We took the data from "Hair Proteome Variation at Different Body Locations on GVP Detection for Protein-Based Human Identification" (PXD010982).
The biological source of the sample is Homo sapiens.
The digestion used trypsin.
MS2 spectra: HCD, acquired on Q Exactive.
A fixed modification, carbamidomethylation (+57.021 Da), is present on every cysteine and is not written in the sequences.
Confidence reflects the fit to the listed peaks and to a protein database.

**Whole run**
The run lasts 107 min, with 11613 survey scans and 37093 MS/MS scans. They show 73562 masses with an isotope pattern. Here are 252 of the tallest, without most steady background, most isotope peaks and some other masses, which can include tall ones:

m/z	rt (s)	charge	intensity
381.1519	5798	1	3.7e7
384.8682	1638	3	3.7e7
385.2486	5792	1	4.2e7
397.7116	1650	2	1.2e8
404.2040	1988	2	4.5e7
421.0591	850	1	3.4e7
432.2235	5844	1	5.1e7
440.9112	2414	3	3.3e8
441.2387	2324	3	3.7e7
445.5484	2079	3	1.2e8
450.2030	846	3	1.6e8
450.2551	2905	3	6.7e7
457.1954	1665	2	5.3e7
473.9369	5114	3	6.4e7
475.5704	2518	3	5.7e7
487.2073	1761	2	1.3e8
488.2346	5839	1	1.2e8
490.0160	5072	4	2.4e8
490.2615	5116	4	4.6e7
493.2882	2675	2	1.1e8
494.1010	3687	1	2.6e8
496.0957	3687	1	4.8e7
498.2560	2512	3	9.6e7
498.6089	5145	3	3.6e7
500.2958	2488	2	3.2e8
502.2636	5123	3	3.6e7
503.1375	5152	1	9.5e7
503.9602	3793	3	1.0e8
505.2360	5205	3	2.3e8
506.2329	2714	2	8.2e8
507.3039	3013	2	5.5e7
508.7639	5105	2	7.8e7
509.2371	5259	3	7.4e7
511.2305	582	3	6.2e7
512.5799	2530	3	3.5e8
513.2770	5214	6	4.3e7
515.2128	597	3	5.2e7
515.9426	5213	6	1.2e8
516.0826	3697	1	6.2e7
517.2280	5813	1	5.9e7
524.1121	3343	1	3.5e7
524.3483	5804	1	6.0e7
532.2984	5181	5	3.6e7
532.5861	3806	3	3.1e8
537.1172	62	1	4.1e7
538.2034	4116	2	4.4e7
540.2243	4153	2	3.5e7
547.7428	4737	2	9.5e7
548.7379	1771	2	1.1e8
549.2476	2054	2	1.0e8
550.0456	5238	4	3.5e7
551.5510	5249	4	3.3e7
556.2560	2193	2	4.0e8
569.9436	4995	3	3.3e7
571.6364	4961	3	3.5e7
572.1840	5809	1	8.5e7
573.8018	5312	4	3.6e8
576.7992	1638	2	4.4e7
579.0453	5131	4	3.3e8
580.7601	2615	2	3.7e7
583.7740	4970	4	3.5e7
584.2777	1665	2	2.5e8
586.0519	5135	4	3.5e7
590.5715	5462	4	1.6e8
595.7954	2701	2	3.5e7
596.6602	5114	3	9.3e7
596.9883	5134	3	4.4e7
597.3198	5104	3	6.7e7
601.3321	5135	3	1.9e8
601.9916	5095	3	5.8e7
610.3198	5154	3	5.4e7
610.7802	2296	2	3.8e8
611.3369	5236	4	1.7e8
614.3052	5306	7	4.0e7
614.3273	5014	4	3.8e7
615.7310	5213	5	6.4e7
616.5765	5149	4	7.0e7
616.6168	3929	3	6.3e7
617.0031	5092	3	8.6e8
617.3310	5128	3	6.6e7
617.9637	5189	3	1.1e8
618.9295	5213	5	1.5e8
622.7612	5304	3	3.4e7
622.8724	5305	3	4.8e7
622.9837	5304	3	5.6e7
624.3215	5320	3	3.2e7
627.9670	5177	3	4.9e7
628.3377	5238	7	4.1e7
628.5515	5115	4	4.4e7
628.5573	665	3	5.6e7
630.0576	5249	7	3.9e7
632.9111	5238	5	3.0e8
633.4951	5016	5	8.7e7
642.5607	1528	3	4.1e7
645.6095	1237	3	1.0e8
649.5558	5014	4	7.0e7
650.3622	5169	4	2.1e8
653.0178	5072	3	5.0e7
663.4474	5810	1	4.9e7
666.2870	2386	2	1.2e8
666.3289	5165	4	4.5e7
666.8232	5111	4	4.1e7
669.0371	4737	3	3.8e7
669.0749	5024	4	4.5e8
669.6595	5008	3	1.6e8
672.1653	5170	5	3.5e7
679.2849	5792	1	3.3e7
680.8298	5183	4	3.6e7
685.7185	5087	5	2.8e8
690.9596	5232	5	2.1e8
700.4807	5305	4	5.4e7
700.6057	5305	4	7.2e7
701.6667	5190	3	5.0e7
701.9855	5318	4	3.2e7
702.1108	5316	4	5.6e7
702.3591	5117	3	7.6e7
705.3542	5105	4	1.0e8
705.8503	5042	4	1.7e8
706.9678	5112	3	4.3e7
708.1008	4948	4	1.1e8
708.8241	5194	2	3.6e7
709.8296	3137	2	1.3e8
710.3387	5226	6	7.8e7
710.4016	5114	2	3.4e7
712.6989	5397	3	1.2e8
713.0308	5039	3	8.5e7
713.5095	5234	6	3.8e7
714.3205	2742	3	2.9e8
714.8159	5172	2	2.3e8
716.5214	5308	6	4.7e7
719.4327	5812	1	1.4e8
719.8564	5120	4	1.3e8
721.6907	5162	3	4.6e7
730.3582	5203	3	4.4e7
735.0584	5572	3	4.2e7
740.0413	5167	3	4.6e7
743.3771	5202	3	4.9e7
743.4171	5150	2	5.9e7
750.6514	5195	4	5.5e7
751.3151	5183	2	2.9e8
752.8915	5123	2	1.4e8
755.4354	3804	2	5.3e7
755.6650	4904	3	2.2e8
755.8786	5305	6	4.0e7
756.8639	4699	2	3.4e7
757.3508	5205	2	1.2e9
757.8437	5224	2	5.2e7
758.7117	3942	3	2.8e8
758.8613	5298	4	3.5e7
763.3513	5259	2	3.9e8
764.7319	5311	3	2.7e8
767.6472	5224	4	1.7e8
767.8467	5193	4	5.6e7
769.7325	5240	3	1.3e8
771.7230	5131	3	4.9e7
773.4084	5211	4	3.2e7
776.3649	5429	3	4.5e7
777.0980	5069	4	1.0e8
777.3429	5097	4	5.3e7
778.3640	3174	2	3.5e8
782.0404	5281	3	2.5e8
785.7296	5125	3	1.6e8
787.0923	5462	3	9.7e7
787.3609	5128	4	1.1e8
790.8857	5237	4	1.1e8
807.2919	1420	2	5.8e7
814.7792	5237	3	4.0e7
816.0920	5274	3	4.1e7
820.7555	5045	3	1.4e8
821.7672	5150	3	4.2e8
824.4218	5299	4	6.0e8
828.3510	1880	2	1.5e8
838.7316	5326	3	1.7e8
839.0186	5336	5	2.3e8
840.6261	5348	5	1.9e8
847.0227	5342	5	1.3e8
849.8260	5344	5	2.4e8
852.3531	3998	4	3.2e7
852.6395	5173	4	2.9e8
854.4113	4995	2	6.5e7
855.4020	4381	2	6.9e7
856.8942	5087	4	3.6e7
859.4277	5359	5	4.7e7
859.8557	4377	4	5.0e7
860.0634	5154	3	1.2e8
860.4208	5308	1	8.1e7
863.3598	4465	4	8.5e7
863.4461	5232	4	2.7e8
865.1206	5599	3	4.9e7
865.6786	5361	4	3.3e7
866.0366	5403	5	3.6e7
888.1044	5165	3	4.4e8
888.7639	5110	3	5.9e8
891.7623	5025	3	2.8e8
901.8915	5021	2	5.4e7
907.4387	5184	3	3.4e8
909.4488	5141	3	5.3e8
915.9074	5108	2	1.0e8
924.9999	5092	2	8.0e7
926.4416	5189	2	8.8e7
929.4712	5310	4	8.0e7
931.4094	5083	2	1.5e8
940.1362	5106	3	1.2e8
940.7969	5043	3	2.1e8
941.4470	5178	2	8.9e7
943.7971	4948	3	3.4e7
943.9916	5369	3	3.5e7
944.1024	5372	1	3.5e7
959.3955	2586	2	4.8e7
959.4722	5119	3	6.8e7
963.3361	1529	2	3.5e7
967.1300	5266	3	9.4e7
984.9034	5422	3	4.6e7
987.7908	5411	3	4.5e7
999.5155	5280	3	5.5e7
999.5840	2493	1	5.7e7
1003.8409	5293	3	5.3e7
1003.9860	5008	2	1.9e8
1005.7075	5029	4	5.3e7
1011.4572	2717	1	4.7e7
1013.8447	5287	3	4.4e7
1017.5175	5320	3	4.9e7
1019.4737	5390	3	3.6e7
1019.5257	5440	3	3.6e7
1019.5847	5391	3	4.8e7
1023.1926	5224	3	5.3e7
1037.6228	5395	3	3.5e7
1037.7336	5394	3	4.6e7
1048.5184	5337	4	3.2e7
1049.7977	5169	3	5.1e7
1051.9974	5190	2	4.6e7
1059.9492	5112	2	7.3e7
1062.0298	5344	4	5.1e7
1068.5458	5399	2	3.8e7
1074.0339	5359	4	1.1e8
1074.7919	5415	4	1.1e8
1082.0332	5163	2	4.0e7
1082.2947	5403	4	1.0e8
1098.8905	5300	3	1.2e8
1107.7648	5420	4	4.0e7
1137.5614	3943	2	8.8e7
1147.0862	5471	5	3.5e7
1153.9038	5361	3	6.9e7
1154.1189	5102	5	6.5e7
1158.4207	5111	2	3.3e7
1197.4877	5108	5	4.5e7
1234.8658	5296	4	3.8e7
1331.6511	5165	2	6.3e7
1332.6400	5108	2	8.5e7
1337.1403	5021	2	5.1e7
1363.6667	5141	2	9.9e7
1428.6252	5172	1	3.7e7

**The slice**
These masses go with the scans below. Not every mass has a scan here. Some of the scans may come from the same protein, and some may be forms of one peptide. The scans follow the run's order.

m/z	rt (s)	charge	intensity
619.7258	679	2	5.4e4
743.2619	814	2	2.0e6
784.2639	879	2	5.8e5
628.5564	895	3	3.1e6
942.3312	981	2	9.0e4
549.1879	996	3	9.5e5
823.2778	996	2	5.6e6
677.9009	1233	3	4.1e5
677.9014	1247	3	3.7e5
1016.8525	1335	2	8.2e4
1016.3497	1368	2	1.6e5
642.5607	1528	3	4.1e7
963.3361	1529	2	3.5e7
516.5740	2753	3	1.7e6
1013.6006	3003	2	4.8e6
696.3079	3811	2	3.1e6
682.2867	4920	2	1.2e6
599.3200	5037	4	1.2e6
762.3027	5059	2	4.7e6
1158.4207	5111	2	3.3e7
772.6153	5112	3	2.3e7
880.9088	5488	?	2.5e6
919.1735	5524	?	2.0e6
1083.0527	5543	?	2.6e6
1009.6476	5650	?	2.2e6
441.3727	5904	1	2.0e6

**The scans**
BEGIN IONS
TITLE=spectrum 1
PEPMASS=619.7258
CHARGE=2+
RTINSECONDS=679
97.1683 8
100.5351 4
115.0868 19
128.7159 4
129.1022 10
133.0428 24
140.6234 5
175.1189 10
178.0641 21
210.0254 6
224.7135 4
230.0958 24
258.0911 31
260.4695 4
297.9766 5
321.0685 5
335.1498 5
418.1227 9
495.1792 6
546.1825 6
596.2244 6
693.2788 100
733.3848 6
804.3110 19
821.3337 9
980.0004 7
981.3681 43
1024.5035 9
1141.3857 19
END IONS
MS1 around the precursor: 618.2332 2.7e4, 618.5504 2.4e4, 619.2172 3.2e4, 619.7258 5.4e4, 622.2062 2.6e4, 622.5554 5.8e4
Assignments: 175.1189: y1 +R, 335.1498: y2 +C, 495.1792: y3 +C, 596.2244: y4 +T, 693.2788: y5 +P, 821.3337: y6 +Q, 981.3681: y7 +C, 1141.3857: y8 +C, 258.0911: b2 +PC, 418.1227: b3 +C, 546.1825: b4 +Q, 804.3110: y6-17, 230.0958: a2, 321.0685: int(CC), 133.0428: C(cam) immonium
Candidates, best first:
1. PCCQPTCCR (90%)

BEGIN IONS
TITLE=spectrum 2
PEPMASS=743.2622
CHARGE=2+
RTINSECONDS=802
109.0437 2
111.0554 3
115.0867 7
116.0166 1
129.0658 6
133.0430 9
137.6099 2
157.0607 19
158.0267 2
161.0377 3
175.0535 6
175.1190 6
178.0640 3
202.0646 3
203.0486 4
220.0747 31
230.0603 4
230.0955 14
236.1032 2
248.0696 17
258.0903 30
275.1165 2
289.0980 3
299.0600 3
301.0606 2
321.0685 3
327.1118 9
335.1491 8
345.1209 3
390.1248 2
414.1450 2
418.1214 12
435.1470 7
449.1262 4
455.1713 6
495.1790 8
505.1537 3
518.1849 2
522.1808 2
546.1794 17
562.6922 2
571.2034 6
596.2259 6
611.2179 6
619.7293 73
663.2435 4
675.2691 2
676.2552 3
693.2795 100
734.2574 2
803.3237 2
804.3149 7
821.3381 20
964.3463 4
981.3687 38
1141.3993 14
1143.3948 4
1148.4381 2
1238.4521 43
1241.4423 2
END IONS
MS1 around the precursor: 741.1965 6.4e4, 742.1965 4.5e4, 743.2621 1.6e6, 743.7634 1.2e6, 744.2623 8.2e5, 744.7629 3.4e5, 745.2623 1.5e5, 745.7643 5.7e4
Against scan 1, this peptide measures about 247.07 Da heavier. The peaks in common include scan 1's y1, y2, y3, y4, y5, y6, y7 and y8. Shifted by that mass: scan 1's b2 to 505.1537 (b4 here).
Assignments: 175.1190: y1 +R, 335.1491: y2 +C, 495.1790: y3 +C, 596.2259: y4 +T, 693.2795: y5 +P, 821.3381: y6 +Q, 981.3687: y7 +C, 1141.3993: y8 +C, 571.2034: y8^2, 1238.4521: y9 +P, 619.7293: y9^2, 663.2435: y10^2 +S, 248.0696: b2 +CS, 345.1209: b3 +P, 505.1537: b4 +C, 675.2691: y5-18, 676.2552: y5-17, 803.3237: y6-18, 804.3149: y6-17, 964.3463: y7-17, 562.6922: y8-17^2, 611.2179: y9-17^2, 230.0603: b2-18, 327.1118: b3-18, 133.0430: a1, 220.0747: a2, 734.2574: parent-18^2, 230.0955: int(PC-28), 258.0903: int(PC), 289.0980: int(CQ), 321.0685: int(CC), 418.1214: int(PCC), 449.1262: int(CCQ), 546.1794: int(PCCQ)
Candidates, best first:
1. CSPCCQPTCCR (99%)

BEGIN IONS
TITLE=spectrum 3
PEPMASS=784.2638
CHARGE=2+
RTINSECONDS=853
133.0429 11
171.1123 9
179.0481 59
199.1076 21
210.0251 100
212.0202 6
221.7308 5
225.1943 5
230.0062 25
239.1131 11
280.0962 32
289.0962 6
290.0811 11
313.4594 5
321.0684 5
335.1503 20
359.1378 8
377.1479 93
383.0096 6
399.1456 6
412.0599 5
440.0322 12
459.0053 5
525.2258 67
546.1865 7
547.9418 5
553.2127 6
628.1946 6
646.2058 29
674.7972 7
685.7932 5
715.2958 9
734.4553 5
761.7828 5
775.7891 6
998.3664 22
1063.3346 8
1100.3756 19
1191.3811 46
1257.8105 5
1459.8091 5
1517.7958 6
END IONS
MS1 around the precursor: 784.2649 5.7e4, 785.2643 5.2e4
Assignments: 179.0481: y1 +C, 280.0962: y2 +T, 377.1479: y3 +P, 239.1131: b2 +TH, 399.1456: b3 +C, 646.2058: b5 +CS, 1191.3811: b9, 359.1378: y3-18, 628.1946: b5-18, 171.1123: int(PT-28), 199.1076: int(PT), 289.0962: int(CQ), 321.0684: int(CC), 133.0429: C(cam) immonium
Candidates, best first:
1. THCCSPCCQPTC (99%)

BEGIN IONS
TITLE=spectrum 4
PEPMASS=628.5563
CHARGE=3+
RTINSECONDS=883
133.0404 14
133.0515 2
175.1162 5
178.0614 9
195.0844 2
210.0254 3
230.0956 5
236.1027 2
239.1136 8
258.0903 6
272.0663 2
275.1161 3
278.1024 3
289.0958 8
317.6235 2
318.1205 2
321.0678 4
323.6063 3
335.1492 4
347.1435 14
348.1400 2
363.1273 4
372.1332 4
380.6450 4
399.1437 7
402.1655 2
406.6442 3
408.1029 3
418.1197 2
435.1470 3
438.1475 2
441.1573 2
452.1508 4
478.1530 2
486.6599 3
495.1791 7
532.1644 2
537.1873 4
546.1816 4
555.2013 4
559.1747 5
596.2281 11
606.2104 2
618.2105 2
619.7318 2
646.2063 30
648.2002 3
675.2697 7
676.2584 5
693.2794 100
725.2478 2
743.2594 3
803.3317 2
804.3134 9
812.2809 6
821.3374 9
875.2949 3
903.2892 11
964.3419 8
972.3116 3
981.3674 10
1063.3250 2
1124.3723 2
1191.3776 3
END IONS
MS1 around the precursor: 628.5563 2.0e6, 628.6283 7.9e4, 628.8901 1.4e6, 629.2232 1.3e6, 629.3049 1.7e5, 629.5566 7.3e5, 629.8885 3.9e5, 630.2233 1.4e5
Against scan 3, the neutral mass is about 316.13 Da heavier. Recurring here: scan 3's b2, b3, b5 and b9. Moved by the same mass: scan 3's y1 to 495.1791 (y3 here), y2 to 596.2281 (y4 here), y3 to 693.2794 (y5 here).
Assignments: 175.1162: y1 +R, 335.1492: y2 +C, 495.1791: y3 +C, 596.2281: y4 +T, 693.2794: y5 +P, 347.1435: y5^2, 821.3374: y6 +Q, 981.3674: y7 +C, 619.7318: y9^2 +PC, 239.1136: b2 +TH, 399.1437: b3 +C, 559.1747: b4 +C, 646.2063: b5 +S, 323.6063: b5^2, 743.2594: b6 +P, 372.1332: b6^2, 903.2892: b7 +C, 452.1508: b7^2, 1063.3250: b8 +C, 532.1644: b8^2, 1191.3776: b9 +Q, 318.1205: y2-17, 478.1530: y3-17, 675.2697: y5-18, 676.2584: y5-17, 803.3317: y6-18, 804.3134: y6-17, 402.1655: y6-18^2, 964.3419: y7-17, 1124.3723: y8-17, 725.2478: b6-18, 363.1273: b6-18^2, 618.2105: a5, 875.2949: a7, 230.0956: int(PC-28), 258.0903: int(PC), 289.0958: int(CQ), 321.0678: int(CC), 408.1029: int(CCS), 418.1197: int(PCC), 546.1816: int(PCCQ)
Candidates, best first:
1. THCCSPCCQPTCCR (99%)

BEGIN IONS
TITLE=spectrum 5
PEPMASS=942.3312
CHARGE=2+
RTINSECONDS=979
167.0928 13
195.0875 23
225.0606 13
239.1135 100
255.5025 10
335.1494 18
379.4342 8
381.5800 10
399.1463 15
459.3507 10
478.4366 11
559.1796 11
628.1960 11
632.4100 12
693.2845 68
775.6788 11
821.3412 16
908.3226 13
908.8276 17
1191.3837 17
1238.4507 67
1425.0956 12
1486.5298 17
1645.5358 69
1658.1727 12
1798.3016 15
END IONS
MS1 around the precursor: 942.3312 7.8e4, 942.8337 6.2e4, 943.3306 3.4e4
The same neutral mass as scan 4, at another charge, but 2 min later. Shared peaks include scan 4's b2, b3, b4, b9, y2, y5 and y6.
Assignments: 335.1494: y2 +CR, 693.2845: y5 +PTC, 821.3412: y6 +Q, 1238.4507: y9 +PCC, 1645.5358: y12 +CCS, 239.1135: b2 +TH, 399.1463: b3 +C, 559.1796: b4 +C, 1191.3837: b9, 628.1960: b5-18
Candidates, best first:
1. THCCSPCCQPTCCR (99%)

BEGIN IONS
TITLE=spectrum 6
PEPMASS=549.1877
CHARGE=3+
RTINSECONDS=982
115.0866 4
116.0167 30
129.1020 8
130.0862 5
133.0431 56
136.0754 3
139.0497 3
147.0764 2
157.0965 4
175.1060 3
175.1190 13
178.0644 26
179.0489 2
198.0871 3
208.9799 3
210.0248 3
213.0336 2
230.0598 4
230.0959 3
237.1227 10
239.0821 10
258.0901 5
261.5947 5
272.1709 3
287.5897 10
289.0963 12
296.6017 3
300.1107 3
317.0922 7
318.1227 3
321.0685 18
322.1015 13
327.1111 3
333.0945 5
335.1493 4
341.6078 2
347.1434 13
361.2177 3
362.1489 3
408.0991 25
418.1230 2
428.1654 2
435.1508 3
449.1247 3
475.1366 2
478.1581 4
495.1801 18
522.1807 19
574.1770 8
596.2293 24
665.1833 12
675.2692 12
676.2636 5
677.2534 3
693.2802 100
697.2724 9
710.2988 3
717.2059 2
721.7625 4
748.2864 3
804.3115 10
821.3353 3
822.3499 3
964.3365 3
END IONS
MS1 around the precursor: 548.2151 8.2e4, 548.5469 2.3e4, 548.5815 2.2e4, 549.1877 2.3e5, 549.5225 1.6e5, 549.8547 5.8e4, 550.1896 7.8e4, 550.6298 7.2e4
Relative to scan 2, this peptide measures about 160.03 Da heavier. Shared peaks include scan 2's y1, y2, y3, y4, y5 and y6. Moved by the same mass: scan 2's b2 to 408.0991 (b3 here), b4 to 665.1833 (b5 here).
Assignments: 175.1190: y1 +R, 335.1493: y2 +C, 495.1801: y3 +C, 596.2293: y4 +T, 693.2802: y5 +P, 347.1434: y5^2, 821.3353: y6 +Q, 321.0685: b2 +CC, 408.0991: b3 +S, 665.1833: b5 +PC, 318.1227: y2-17, 478.1581: y3-17, 675.2692: y5-18, 804.3115: y6-17, 964.3365: y7-17, 133.0431: a1, 230.0959: int(PC-28), 258.0901: int(PC), 289.0963: int(CQ), 418.1230: int(PCC), 449.1247: int(CCQ)
Candidates, best first:
1. CCSPCCQPTCCR (99%)

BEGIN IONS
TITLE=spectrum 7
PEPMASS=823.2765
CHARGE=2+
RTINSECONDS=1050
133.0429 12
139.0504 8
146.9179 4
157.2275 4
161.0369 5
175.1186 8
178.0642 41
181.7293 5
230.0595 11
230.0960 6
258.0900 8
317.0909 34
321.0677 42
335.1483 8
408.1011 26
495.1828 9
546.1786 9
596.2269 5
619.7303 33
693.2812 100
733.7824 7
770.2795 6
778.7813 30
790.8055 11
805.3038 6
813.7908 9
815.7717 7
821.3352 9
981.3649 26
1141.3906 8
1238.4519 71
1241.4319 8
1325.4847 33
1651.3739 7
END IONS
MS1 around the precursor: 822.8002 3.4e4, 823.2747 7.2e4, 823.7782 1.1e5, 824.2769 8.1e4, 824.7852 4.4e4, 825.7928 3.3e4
Same neutral mass as scan 6, in a different charge state. Shared peaks include scan 6's b2, b3, y1, y2, y3, y4, y5 and y6.
Assignments: 175.1186: y1 +R, 335.1483: y2 +C, 495.1828: y3 +C, 596.2269: y4 +T, 693.2812: y5 +P, 821.3352: y6 +Q, 981.3649: y7 +C, 1141.3906: y8 +C, 1238.4519: y9 +P, 619.7303: y9^2, 1325.4847: y10 +S, 321.0677: b2 +CC, 408.1011: b3 +S, 133.0429: a1, 230.0960: int(PC-28), 258.0900: int(PC), 546.1786: int(PCCQ)
Candidates, best first:
1. CCSPCCQPTCCR (99%)

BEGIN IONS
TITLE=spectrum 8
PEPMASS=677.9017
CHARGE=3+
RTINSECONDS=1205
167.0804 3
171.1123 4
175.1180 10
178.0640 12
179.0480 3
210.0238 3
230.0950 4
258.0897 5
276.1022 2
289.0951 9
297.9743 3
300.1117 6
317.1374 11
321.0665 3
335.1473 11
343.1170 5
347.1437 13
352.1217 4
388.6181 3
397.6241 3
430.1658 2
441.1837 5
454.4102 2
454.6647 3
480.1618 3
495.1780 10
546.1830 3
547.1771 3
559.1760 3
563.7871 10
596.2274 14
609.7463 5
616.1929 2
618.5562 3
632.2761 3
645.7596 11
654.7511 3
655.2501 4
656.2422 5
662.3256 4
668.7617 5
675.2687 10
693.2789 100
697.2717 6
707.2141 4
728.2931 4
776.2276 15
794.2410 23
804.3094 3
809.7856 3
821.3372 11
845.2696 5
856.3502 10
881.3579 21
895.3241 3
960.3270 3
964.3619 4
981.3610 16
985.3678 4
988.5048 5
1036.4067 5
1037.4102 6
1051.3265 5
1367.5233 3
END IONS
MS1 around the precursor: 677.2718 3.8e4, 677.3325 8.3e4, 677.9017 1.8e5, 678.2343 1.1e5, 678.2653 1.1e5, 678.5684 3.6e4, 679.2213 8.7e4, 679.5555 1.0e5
Assignments: 175.1180: y1 +R, 335.1473: y2 +C, 495.1780: y3 +C, 596.2274: y4 +T, 693.2789: y5 +P, 347.1437: y5^2, 821.3372: y6 +Q, 981.3610: y7 +C, 546.1830: b4, 317.1374: y2-18, 675.2687: y5-18, 804.3094: y6-17, 230.0950: int(PC-28), 258.0897: int(PC), 289.0951: int(CQ), 321.0665: int(CC), 559.1760: int(THCC)
Candidates, best first:
1. M[Oxidation]THCCSPCCQPTCCR picked at isotope +1 (95%)

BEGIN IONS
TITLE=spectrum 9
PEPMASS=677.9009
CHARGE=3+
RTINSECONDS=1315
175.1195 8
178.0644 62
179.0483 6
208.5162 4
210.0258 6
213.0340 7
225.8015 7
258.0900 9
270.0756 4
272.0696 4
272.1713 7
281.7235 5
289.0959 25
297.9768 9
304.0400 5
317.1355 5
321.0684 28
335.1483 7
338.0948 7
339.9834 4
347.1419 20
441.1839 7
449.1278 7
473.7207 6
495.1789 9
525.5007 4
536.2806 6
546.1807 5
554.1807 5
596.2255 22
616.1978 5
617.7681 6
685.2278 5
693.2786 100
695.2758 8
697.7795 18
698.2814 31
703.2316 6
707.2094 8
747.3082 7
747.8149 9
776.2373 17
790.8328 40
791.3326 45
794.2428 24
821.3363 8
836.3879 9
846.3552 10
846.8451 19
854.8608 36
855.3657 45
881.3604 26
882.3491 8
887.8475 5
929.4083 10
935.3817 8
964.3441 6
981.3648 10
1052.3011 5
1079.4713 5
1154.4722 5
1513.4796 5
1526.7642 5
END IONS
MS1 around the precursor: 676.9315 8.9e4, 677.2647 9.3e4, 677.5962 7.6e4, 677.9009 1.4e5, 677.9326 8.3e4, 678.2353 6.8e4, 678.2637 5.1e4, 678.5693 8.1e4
Assignments: 175.1195: y1 +R, 335.1483: y2 +C, 495.1789: y3 +C, 596.2255: y4 +T, 693.2786: y5 +P, 347.1419: y5^2, 821.3363: y6 +Q, 981.3648: y7 +C, 546.1807: b4, 317.1355: y2-18, 964.3441: y7-17, 449.1278: int(CCQ)
Candidates, best first:
1. M[Oxidation]THCCSPCCQPTCCR picked at isotope +1 (95%)

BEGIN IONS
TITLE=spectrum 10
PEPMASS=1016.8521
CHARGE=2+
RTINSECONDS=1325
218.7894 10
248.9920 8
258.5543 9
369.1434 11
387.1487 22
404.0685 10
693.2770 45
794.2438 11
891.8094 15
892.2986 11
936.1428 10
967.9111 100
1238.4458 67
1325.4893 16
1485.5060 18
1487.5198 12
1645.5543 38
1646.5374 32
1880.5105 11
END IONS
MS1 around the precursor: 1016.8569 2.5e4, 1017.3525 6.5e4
Assignments: 693.2770: y5, 1238.4458: y9, 1325.4893: y10 +S, 1485.5060: y11 +C, 1645.5543: y12 +C, 891.8094: y13^2 +H
Candidates, best first:
1. M[Oxidation]THCCSPCCQPTCCR picked at isotope +2 (90%)

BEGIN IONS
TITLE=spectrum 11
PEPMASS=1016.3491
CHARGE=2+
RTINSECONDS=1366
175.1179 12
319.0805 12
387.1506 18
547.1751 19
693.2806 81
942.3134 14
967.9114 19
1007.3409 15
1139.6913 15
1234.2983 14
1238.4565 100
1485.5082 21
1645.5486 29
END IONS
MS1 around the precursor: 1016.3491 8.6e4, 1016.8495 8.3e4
Assignments: 175.1179: y1 +R, 693.2806: y5, 1238.4565: y9, 1485.5082: y11 +CS, 1645.5486: y12 +C, 942.3134: y14^2 +TH, 1007.3409: parent-17^2
Candidates, best first:
1. M[Oxidation]THCCSPCCQPTCCR picked at isotope +1 (85%)
2. anything else (15%)

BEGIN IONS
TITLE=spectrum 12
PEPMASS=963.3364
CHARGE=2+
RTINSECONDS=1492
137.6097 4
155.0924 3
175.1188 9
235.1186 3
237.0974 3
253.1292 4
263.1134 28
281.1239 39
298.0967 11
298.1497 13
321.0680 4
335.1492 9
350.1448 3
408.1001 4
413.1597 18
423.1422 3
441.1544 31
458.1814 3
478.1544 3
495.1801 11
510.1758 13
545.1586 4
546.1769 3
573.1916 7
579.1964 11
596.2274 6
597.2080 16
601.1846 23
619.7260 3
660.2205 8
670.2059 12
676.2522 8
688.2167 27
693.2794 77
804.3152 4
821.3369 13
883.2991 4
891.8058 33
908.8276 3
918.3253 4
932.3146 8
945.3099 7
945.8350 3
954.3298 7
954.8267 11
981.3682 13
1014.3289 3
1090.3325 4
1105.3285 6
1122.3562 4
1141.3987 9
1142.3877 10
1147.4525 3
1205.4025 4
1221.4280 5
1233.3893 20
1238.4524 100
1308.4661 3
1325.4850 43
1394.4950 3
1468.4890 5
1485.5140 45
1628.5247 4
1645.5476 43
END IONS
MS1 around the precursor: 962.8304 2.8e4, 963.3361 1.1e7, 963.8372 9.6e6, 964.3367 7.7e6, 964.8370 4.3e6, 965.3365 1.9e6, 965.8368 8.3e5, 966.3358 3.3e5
Against scan 5, the neutral mass is about 42.01 Da heavier. Shared peaks include scan 5's y2, y5, y6, y9 and y12. Moved by the same mass: scan 5's b2 to 281.1239, b3 to 441.1544, b4 to 601.1846, b9 to 1233.3893.
Assignments: 175.1188: y1 +R, 335.1492: y2 +C, 495.1801: y3 +C, 596.2274: y4 +T, 693.2794: y5 +P, 821.3369: y6 +Q, 981.3682: y7 +C, 1141.3987: y8 +C, 1238.4524: y9 +P, 619.7260: y9^2, 1325.4850: y10 +S, 1485.5140: y11 +C, 1645.5476: y12 +C, 891.8058: y13^2 +H, 281.1239: b2 +[Acetyl]-TH, 441.1544: b3 +C, 601.1846: b4 +C, 688.2167: b5 +S, 1105.3285: b8 +PCC, 1233.3893: b9 +Q, 478.1544: y3-17, 579.1964: y4-17, 676.2522: y5-17, 804.3152: y6-17, 1221.4280: y9-17, 1308.4661: y10-17, 1468.4890: y11-17, 1628.5247: y12-17, 883.2991: y13-17^2, 263.1134: b2-18, 423.1422: b3-18, 670.2059: b5-18, 253.1292: a2, 413.1597: a3, 573.1916: a4, 660.2205: a5, 954.3298: parent-18^2, 954.8267: parent-17^2, 298.0967: int(HC), 321.0680: int(CC), 408.1001: int(CCS), 545.1586: int(HCCS), 546.1769: int(PCCQ)
Candidates, best first:
1. [Acetyl]-THCCSPCCQPTCCR (99%)

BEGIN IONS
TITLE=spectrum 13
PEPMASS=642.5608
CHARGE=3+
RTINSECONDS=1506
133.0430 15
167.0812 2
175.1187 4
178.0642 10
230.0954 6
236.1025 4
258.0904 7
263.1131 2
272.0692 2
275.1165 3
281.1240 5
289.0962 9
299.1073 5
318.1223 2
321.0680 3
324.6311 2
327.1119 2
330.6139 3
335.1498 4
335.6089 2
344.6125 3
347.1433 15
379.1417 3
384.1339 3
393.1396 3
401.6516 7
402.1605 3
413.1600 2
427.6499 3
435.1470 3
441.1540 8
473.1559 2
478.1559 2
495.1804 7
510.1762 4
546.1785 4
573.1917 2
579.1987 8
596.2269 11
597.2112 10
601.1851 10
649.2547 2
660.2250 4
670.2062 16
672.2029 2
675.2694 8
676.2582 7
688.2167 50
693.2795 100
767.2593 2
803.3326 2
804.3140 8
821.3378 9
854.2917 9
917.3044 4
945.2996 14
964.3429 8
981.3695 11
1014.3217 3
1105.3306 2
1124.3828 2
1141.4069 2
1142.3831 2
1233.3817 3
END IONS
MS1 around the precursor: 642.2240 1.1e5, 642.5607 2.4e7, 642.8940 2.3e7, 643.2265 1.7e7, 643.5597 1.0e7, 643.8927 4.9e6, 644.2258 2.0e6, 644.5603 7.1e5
Same neutral mass as scan 12, at another charge and at about the same time. The peaks in common include that scan's y1, y2, y3, y4, y5, y6, y7 and y8.
Assignments: 175.1187: y1 +R, 335.1498: y2 +C, 495.1804: y3 +C, 596.2269: y4 +T, 693.2795: y5 +P, 347.1433: y5^2, 821.3378: y6 +Q, 981.3695: y7 +C, 1141.4069: y8 +C, 281.1240: b2 +[Acetyl]-TH, 441.1540: b3 +C, 601.1851: b4 +C, 688.2167: b5 +S, 344.6125: b5^2, 393.1396: b6^2 +P, 945.2996: b7 +C, 473.1559: b7^2, 1105.3306: b8 +C, 1233.3817: b9 +Q, 318.1223: y2-17, 478.1559: y3-17, 579.1987: y4-17, 675.2694: y5-18, 676.2582: y5-17, 803.3326: y6-18, 804.3140: y6-17, 964.3429: y7-17, 263.1131: b2-18, 670.2062: b5-18, 335.6089: b5-18^2, 767.2593: b6-18, 384.1339: b6-18^2, 413.1600: a3, 573.1917: a4, 660.2250: a5, 917.3044: a7, 230.0954: int(PC-28), 258.0904: int(PC), 289.0962: int(CQ), 321.0680: int(CC), 546.1785: int(PCCQ), 133.0430: C(cam) immonium
Candidates, best first:
1. [Acetyl]-THCCSPCCQPTCCR (99%)

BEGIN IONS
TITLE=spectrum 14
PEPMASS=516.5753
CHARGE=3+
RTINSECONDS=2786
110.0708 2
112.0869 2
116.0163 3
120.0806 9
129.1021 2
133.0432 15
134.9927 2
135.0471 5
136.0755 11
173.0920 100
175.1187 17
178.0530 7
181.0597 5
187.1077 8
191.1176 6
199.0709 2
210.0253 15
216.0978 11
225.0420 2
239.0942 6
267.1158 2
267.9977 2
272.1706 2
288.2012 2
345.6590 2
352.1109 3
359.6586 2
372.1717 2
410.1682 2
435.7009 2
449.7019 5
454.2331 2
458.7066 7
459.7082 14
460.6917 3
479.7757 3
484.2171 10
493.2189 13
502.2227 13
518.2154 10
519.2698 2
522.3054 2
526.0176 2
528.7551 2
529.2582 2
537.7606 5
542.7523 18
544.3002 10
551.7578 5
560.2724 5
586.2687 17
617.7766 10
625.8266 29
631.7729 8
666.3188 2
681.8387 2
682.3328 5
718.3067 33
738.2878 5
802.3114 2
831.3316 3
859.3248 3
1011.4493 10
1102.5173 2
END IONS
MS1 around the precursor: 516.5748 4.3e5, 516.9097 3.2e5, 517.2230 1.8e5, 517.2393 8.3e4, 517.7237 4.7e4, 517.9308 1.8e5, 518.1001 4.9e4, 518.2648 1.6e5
Assignments: 173.0920: y2 +PG, 718.3067: b5, 359.6586: b5^2, 458.7066: b7^2 +PT, 502.2227: b8^2 +S, 1102.5173: b9 +V, 551.7578: b9^2, 631.7729: b10^2 +C, 449.7019: b7-18^2, 493.2189: b8-18^2, 542.7523: b9-18^2, 187.1077: int(SV), 110.0708: H immonium, 112.0869: R-17 immonium, 133.0432: C(cam) immonium, 136.0755: Y immonium
Candidates, best first:
1. RTCYHPTSVCLPG (99%)

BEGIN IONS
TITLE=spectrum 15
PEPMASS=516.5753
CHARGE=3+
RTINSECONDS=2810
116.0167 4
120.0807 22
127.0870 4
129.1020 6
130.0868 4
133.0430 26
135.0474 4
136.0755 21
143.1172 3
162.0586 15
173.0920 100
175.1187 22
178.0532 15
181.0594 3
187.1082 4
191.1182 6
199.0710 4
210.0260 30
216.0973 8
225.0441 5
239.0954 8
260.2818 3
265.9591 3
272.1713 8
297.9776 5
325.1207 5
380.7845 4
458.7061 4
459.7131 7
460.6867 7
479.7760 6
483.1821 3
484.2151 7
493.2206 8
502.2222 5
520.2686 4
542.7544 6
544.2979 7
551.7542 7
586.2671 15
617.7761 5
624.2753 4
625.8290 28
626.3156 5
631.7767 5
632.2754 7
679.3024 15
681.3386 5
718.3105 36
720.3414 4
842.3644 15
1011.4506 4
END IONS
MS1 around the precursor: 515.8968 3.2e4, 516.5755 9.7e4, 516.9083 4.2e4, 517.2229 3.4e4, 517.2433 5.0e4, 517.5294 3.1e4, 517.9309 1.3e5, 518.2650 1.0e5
Same precursor as scan 14 and at about the same time. The peaks in common include that scan's b5, b7^2, b8^2, b9^2, b10^2 and y2.
Assignments: 173.0920: y2 +PG, 718.3105: b5, 458.7061: b7^2 +PT, 502.2222: b8^2 +S, 551.7542: b9^2 +V, 631.7767: b10^2 +C, 493.2206: b8-18^2, 542.7544: b9-18^2, 679.3024: b11-18^2, 133.0430: C(cam) immonium, 136.0755: Y immonium, 632.2754: b10^2 isotope
Candidates, best first:
1. RTCYHPTSVCLPG (99%)

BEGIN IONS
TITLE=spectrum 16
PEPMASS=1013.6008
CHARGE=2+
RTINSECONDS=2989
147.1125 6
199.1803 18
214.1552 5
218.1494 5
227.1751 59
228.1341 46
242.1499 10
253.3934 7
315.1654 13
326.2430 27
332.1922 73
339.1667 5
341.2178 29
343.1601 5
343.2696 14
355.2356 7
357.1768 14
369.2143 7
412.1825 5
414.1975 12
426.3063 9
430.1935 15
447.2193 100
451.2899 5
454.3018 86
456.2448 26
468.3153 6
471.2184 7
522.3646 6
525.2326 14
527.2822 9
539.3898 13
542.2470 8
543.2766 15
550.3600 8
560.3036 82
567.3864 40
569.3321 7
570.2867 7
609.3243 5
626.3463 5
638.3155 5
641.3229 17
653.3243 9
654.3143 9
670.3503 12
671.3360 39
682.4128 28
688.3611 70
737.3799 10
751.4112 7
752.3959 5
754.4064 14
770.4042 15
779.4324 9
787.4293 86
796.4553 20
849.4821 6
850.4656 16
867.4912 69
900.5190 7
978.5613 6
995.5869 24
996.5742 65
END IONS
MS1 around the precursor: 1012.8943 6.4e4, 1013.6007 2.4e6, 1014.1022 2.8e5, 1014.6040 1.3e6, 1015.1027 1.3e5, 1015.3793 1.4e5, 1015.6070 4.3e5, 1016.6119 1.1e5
Assignments: nothing assigned
Candidates, best first: unassigned

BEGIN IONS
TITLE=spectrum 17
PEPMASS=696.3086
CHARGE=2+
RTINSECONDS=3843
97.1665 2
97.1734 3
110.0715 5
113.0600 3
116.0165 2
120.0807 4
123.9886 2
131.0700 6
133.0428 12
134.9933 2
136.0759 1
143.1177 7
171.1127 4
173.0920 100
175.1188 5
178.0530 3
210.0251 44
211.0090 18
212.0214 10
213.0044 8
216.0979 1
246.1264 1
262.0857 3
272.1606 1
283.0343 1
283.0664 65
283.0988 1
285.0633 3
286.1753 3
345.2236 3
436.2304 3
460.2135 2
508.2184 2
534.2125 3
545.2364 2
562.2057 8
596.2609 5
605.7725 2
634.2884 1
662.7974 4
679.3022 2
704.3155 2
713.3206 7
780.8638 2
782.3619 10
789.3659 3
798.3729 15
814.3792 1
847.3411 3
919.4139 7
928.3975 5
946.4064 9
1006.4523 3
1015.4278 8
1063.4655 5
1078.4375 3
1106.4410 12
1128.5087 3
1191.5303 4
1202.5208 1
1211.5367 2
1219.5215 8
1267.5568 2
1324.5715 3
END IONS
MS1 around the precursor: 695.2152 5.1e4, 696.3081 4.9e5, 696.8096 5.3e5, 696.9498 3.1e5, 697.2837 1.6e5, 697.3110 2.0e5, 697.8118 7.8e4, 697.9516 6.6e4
Relative to scan 14, this peptide measures about 156.10 Da lighter. Shared peaks include that scan's y2. Shifted by that mass: scan 14's b5 to 562.2057 (b4 here), b9 to 946.4064 (b8 here).
Assignments: 173.0920: y2 +PG, 286.1753: y3 +L, 262.0857: b2 +TC, 562.2057: b4 +YH, 847.3411: b7 +PTS, 946.4064: b8 +V, 1106.4410: b9 +C, 1219.5215: b10 +L, 928.3975: b8-18, 534.2125: a4, 1078.4375: a9, 1191.5303: a10, 545.2364: int(PTSVC), 110.0715: H immonium, 133.0428: C(cam) immonium, 136.0759: Y immonium
Candidates, best first:
1. TCYHPTSVCLPG (99%)

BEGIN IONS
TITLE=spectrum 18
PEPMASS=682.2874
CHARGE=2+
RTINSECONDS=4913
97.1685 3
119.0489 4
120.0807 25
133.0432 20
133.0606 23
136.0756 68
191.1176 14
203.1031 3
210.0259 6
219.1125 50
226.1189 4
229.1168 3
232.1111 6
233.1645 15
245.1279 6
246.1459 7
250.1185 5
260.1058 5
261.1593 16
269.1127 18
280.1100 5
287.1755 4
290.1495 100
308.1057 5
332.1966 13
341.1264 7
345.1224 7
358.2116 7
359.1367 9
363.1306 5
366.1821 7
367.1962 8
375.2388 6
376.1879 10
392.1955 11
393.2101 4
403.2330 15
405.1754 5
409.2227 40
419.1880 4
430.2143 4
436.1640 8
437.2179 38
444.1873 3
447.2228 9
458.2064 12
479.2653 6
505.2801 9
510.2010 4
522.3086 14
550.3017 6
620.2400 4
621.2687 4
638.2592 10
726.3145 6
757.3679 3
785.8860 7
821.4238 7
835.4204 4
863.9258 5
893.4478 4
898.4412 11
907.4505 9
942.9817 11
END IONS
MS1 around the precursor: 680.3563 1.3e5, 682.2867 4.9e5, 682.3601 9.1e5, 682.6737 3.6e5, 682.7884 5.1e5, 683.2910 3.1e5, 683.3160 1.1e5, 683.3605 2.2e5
Assignments: 269.1127: y2 +YS, 726.3145: y6, 203.1031: b2 +TT, 363.1306: b3 +C, 510.2010: b4 +F, 638.2592: b5 +Q, 345.1224: b3-18, 620.2400: b5-18, 120.0807: F immonium, 133.0432: C(cam) immonium, 136.0756: Y immonium
Candidates, best first:
1. TTCFQPTCVYS (65%)
2. anything else (35%)

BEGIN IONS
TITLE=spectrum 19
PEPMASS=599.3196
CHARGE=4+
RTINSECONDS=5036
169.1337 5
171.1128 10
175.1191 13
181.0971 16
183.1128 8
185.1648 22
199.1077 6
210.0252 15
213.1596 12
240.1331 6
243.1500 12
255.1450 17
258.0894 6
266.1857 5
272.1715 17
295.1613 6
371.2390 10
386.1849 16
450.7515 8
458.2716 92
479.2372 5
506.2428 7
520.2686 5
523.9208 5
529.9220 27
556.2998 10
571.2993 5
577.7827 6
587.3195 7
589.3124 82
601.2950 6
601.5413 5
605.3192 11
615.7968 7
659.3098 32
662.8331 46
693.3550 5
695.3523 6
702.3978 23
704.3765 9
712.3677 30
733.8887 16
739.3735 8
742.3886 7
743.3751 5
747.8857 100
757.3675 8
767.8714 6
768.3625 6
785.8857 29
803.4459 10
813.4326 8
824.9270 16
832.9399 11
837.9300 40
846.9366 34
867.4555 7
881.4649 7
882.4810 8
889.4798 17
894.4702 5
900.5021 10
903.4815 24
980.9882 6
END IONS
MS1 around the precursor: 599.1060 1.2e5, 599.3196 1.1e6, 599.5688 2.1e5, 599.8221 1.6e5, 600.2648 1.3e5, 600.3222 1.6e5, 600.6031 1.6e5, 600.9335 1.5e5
Assignments: 175.1191: y1 +R, 272.1715: y2 +P, 371.2390: y3 +V, 458.2716: y4 +S, 589.3124: y5 +M, 295.1613: y5^2, 702.3978: y6 +L, 803.4459: y7 +T, 900.5021: y8 +P, 450.7515: y8^2, 171.1128: b2 +GL, 739.3735: b7, 605.3192: b11^2, 662.8331: b12^2 +D, 712.3677: b13^2 +V, 747.8857: b14^2 +A, 846.9366: b16^2 +PT, 903.4815: b17^2 +L, 255.1450: y2-17, 571.2993: y5-18, 882.4810: y8-18, 837.9300: b16-18^2, 894.4702: b17-18^2, 181.0971: int(PT-18), 199.1077: int(PT)
Candidates, best first:
1. GLDARPEVTRNDVAPTLMSVPR (99%)

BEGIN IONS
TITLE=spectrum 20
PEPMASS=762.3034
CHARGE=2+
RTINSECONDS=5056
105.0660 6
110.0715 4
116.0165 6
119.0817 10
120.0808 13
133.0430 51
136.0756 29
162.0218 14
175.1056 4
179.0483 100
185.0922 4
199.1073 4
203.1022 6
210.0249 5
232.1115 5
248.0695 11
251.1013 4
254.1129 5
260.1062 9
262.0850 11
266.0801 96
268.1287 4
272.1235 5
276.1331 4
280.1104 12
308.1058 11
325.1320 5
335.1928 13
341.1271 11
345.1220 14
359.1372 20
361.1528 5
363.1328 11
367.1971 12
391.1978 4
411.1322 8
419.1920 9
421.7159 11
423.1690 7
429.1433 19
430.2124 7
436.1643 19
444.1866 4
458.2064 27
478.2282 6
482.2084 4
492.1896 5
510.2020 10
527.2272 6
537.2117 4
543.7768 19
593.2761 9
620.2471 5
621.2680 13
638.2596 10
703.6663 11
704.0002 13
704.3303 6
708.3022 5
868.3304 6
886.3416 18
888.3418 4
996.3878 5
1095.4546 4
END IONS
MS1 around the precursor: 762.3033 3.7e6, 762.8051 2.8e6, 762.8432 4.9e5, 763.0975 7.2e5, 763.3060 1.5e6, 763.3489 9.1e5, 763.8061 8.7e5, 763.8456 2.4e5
Assignments: 179.0483: y1 +C, 266.0801: y2 +S, 429.1433: y3 +Y, 886.3416: y7, 203.1022: b2 +TT, 363.1328: b3 +C, 510.2020: b4 +F, 638.2596: b5 +Q, 996.3878: b8 +PTC, 1095.4546: b9 +V, 248.0695: y2-18, 411.1322: y3-18, 868.3304: y7-18, 185.0922: b2-18, 345.1220: b3-18, 492.1896: b4-18, 620.2471: b5-18, 175.1056: a2, 482.2084: a4, 199.1073: int(PT), 232.1115: int(CV-28), 251.1013: int(YS), 260.1062: int(CV), 262.0850: int(TC), 276.1331: int(FQ), 280.1104: int(CF-28), 308.1058: int(CF), 341.1271: int(PTC-18), 359.1372: int(PTC), 361.1528: int(TCV), 423.1690: int(CVY), 436.1643: int(CFQ), 458.2064: int(PTCV), 537.2117: int(TCFQ), 621.2680: int(PTCVY), 708.3022: int(PTCVYS), 120.0808: F immonium, 133.0430: C(cam) immonium, 136.0756: Y immonium
Candidates, best first:
1. TTCFQPTCVYSC (99%)

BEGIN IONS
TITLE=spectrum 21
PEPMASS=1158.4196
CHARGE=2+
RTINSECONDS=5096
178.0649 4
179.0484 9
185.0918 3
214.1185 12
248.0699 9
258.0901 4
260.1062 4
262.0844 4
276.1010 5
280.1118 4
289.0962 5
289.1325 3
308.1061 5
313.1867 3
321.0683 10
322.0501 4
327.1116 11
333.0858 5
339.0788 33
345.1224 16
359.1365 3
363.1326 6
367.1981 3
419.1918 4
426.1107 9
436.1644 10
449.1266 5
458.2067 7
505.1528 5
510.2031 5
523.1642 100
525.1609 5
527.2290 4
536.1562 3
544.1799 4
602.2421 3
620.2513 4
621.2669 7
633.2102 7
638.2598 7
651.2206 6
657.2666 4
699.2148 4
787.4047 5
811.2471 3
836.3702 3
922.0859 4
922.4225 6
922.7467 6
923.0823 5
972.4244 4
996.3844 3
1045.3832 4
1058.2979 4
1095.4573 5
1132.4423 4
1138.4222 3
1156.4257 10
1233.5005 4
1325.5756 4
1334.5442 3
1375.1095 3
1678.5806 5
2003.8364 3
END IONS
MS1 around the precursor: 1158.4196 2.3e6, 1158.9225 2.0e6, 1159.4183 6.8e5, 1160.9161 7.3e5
Compared with scan 20, the neutral mass is about 792.23 Da heavier. The peaks in common include scan 20's b3, b4, b5, b8, b9 and y1. Moved by the same mass: that scan's y7 to 1678.5806 (y13 here).
Assignments: 179.0484: y1 +C, 339.0788: y2 +C, 426.1107: y3 +S, 523.1642: y4 +P, 651.2206: y5 +Q, 811.2471: y6 +C, 1678.5806: y13, 363.1326: b3 +TTC, 510.2031: b4 +F, 638.2598: b5 +Q, 996.3844: b8 +PTC, 1095.4573: b9 +V, 321.0683: y2-18, 505.1528: y4-18, 633.2102: y5-18, 185.0918: b2-18, 345.1224: b3-18, 620.2513: b5-18, 248.0699: int(SC), 260.1062: int(CV), 262.0844: int(TC), 280.1118: int(CF-28), 289.0962: int(CQ), 308.1061: int(CF), 359.1365: int(PTC), 436.1644: int(CFQ), 449.1266: int(CCQ), 458.2067: int(PTCV), 536.1562: int(SCCQ), 621.2669: int(PTCVY)
Candidates, best first:
1. TTCFQPTCVYSCCQPSCC (99%)

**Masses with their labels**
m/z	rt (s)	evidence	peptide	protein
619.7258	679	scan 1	PCCQPTCCR	KRTAP9-3 (or a close relative)
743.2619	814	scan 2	CSPCCQPTCCR	KRTAP9-3 (or a close relative)
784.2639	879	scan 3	THCCSPCCQPTC	KRTAP9-3 (or a close relative)
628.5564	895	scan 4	THCCSPCCQPTCCR	KRTAP9-3 (or a close relative)
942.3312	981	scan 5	THCCSPCCQPTCCR	KRTAP9-3 (or a close relative)
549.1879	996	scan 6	CCSPCCQPTCCR	KRTAP9-3 (or a close relative)
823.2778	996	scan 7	CCSPCCQPTCCR	KRTAP9-3 (or a close relative)
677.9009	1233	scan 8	M[Oxidation]THCCSPCCQPTCCR picked at isotope +1	KRTAP9-3 (or a close relative)
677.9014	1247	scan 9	M[Oxidation]THCCSPCCQPTCCR picked at isotope +1	KRTAP9-3 (or a close relative)
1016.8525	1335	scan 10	M[Oxidation]THCCSPCCQPTCCR picked at isotope +2	KRTAP9-3 (or a close relative)
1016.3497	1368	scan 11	M[Oxidation]THCCSPCCQPTCCR picked at isotope +1	KRTAP9-3 (or a close relative)
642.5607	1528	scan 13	[Acetyl]-THCCSPCCQPTCCR	KRTAP9-3 (or a close relative)
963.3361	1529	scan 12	[Acetyl]-THCCSPCCQPTCCR	KRTAP9-3 (or a close relative)
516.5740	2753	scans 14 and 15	RTCYHPTSVCLPG	KRTAP9-3 (or a close relative)
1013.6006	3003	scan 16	unlabelled	-
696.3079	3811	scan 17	TCYHPTSVCLPG	KRTAP9-3 (or a close relative)
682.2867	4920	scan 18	TTCFQPTCVYS (uncertain)	KRTAP9-3 (or a close relative), if the peptide is right
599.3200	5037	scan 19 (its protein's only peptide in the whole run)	GLDARPEVTRNDVAPTLMSVPR	CDH1 (rests on one peptide)
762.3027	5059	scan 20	TTCFQPTCVYSC	KRTAP9-3 (or a close relative)
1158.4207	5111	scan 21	TTCFQPTCVYSCCQPSCC	KRTAP9-3 (or a close relative)
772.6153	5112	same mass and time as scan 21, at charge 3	TTCFQPTCVYSCCQPSCC	KRTAP9-3 (or a close relative)
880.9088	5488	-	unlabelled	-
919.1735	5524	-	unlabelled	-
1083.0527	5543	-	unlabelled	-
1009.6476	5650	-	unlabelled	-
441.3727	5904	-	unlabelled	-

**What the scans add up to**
- Scans 1, 2, 3, 4, 5, 6, 7, 8, 9, 10, 11, 12, 13, 14, 15, 17, 20 and 21: 10 peptides of Keratin-associated protein 9-3 (KRTAP9-3, Q9BYQ3). These scans cover residues 1-15, 103-115 and 142-159 of its 159 residues. 6 of the peptides could also come from a close relative. Scan 18 may belong here too.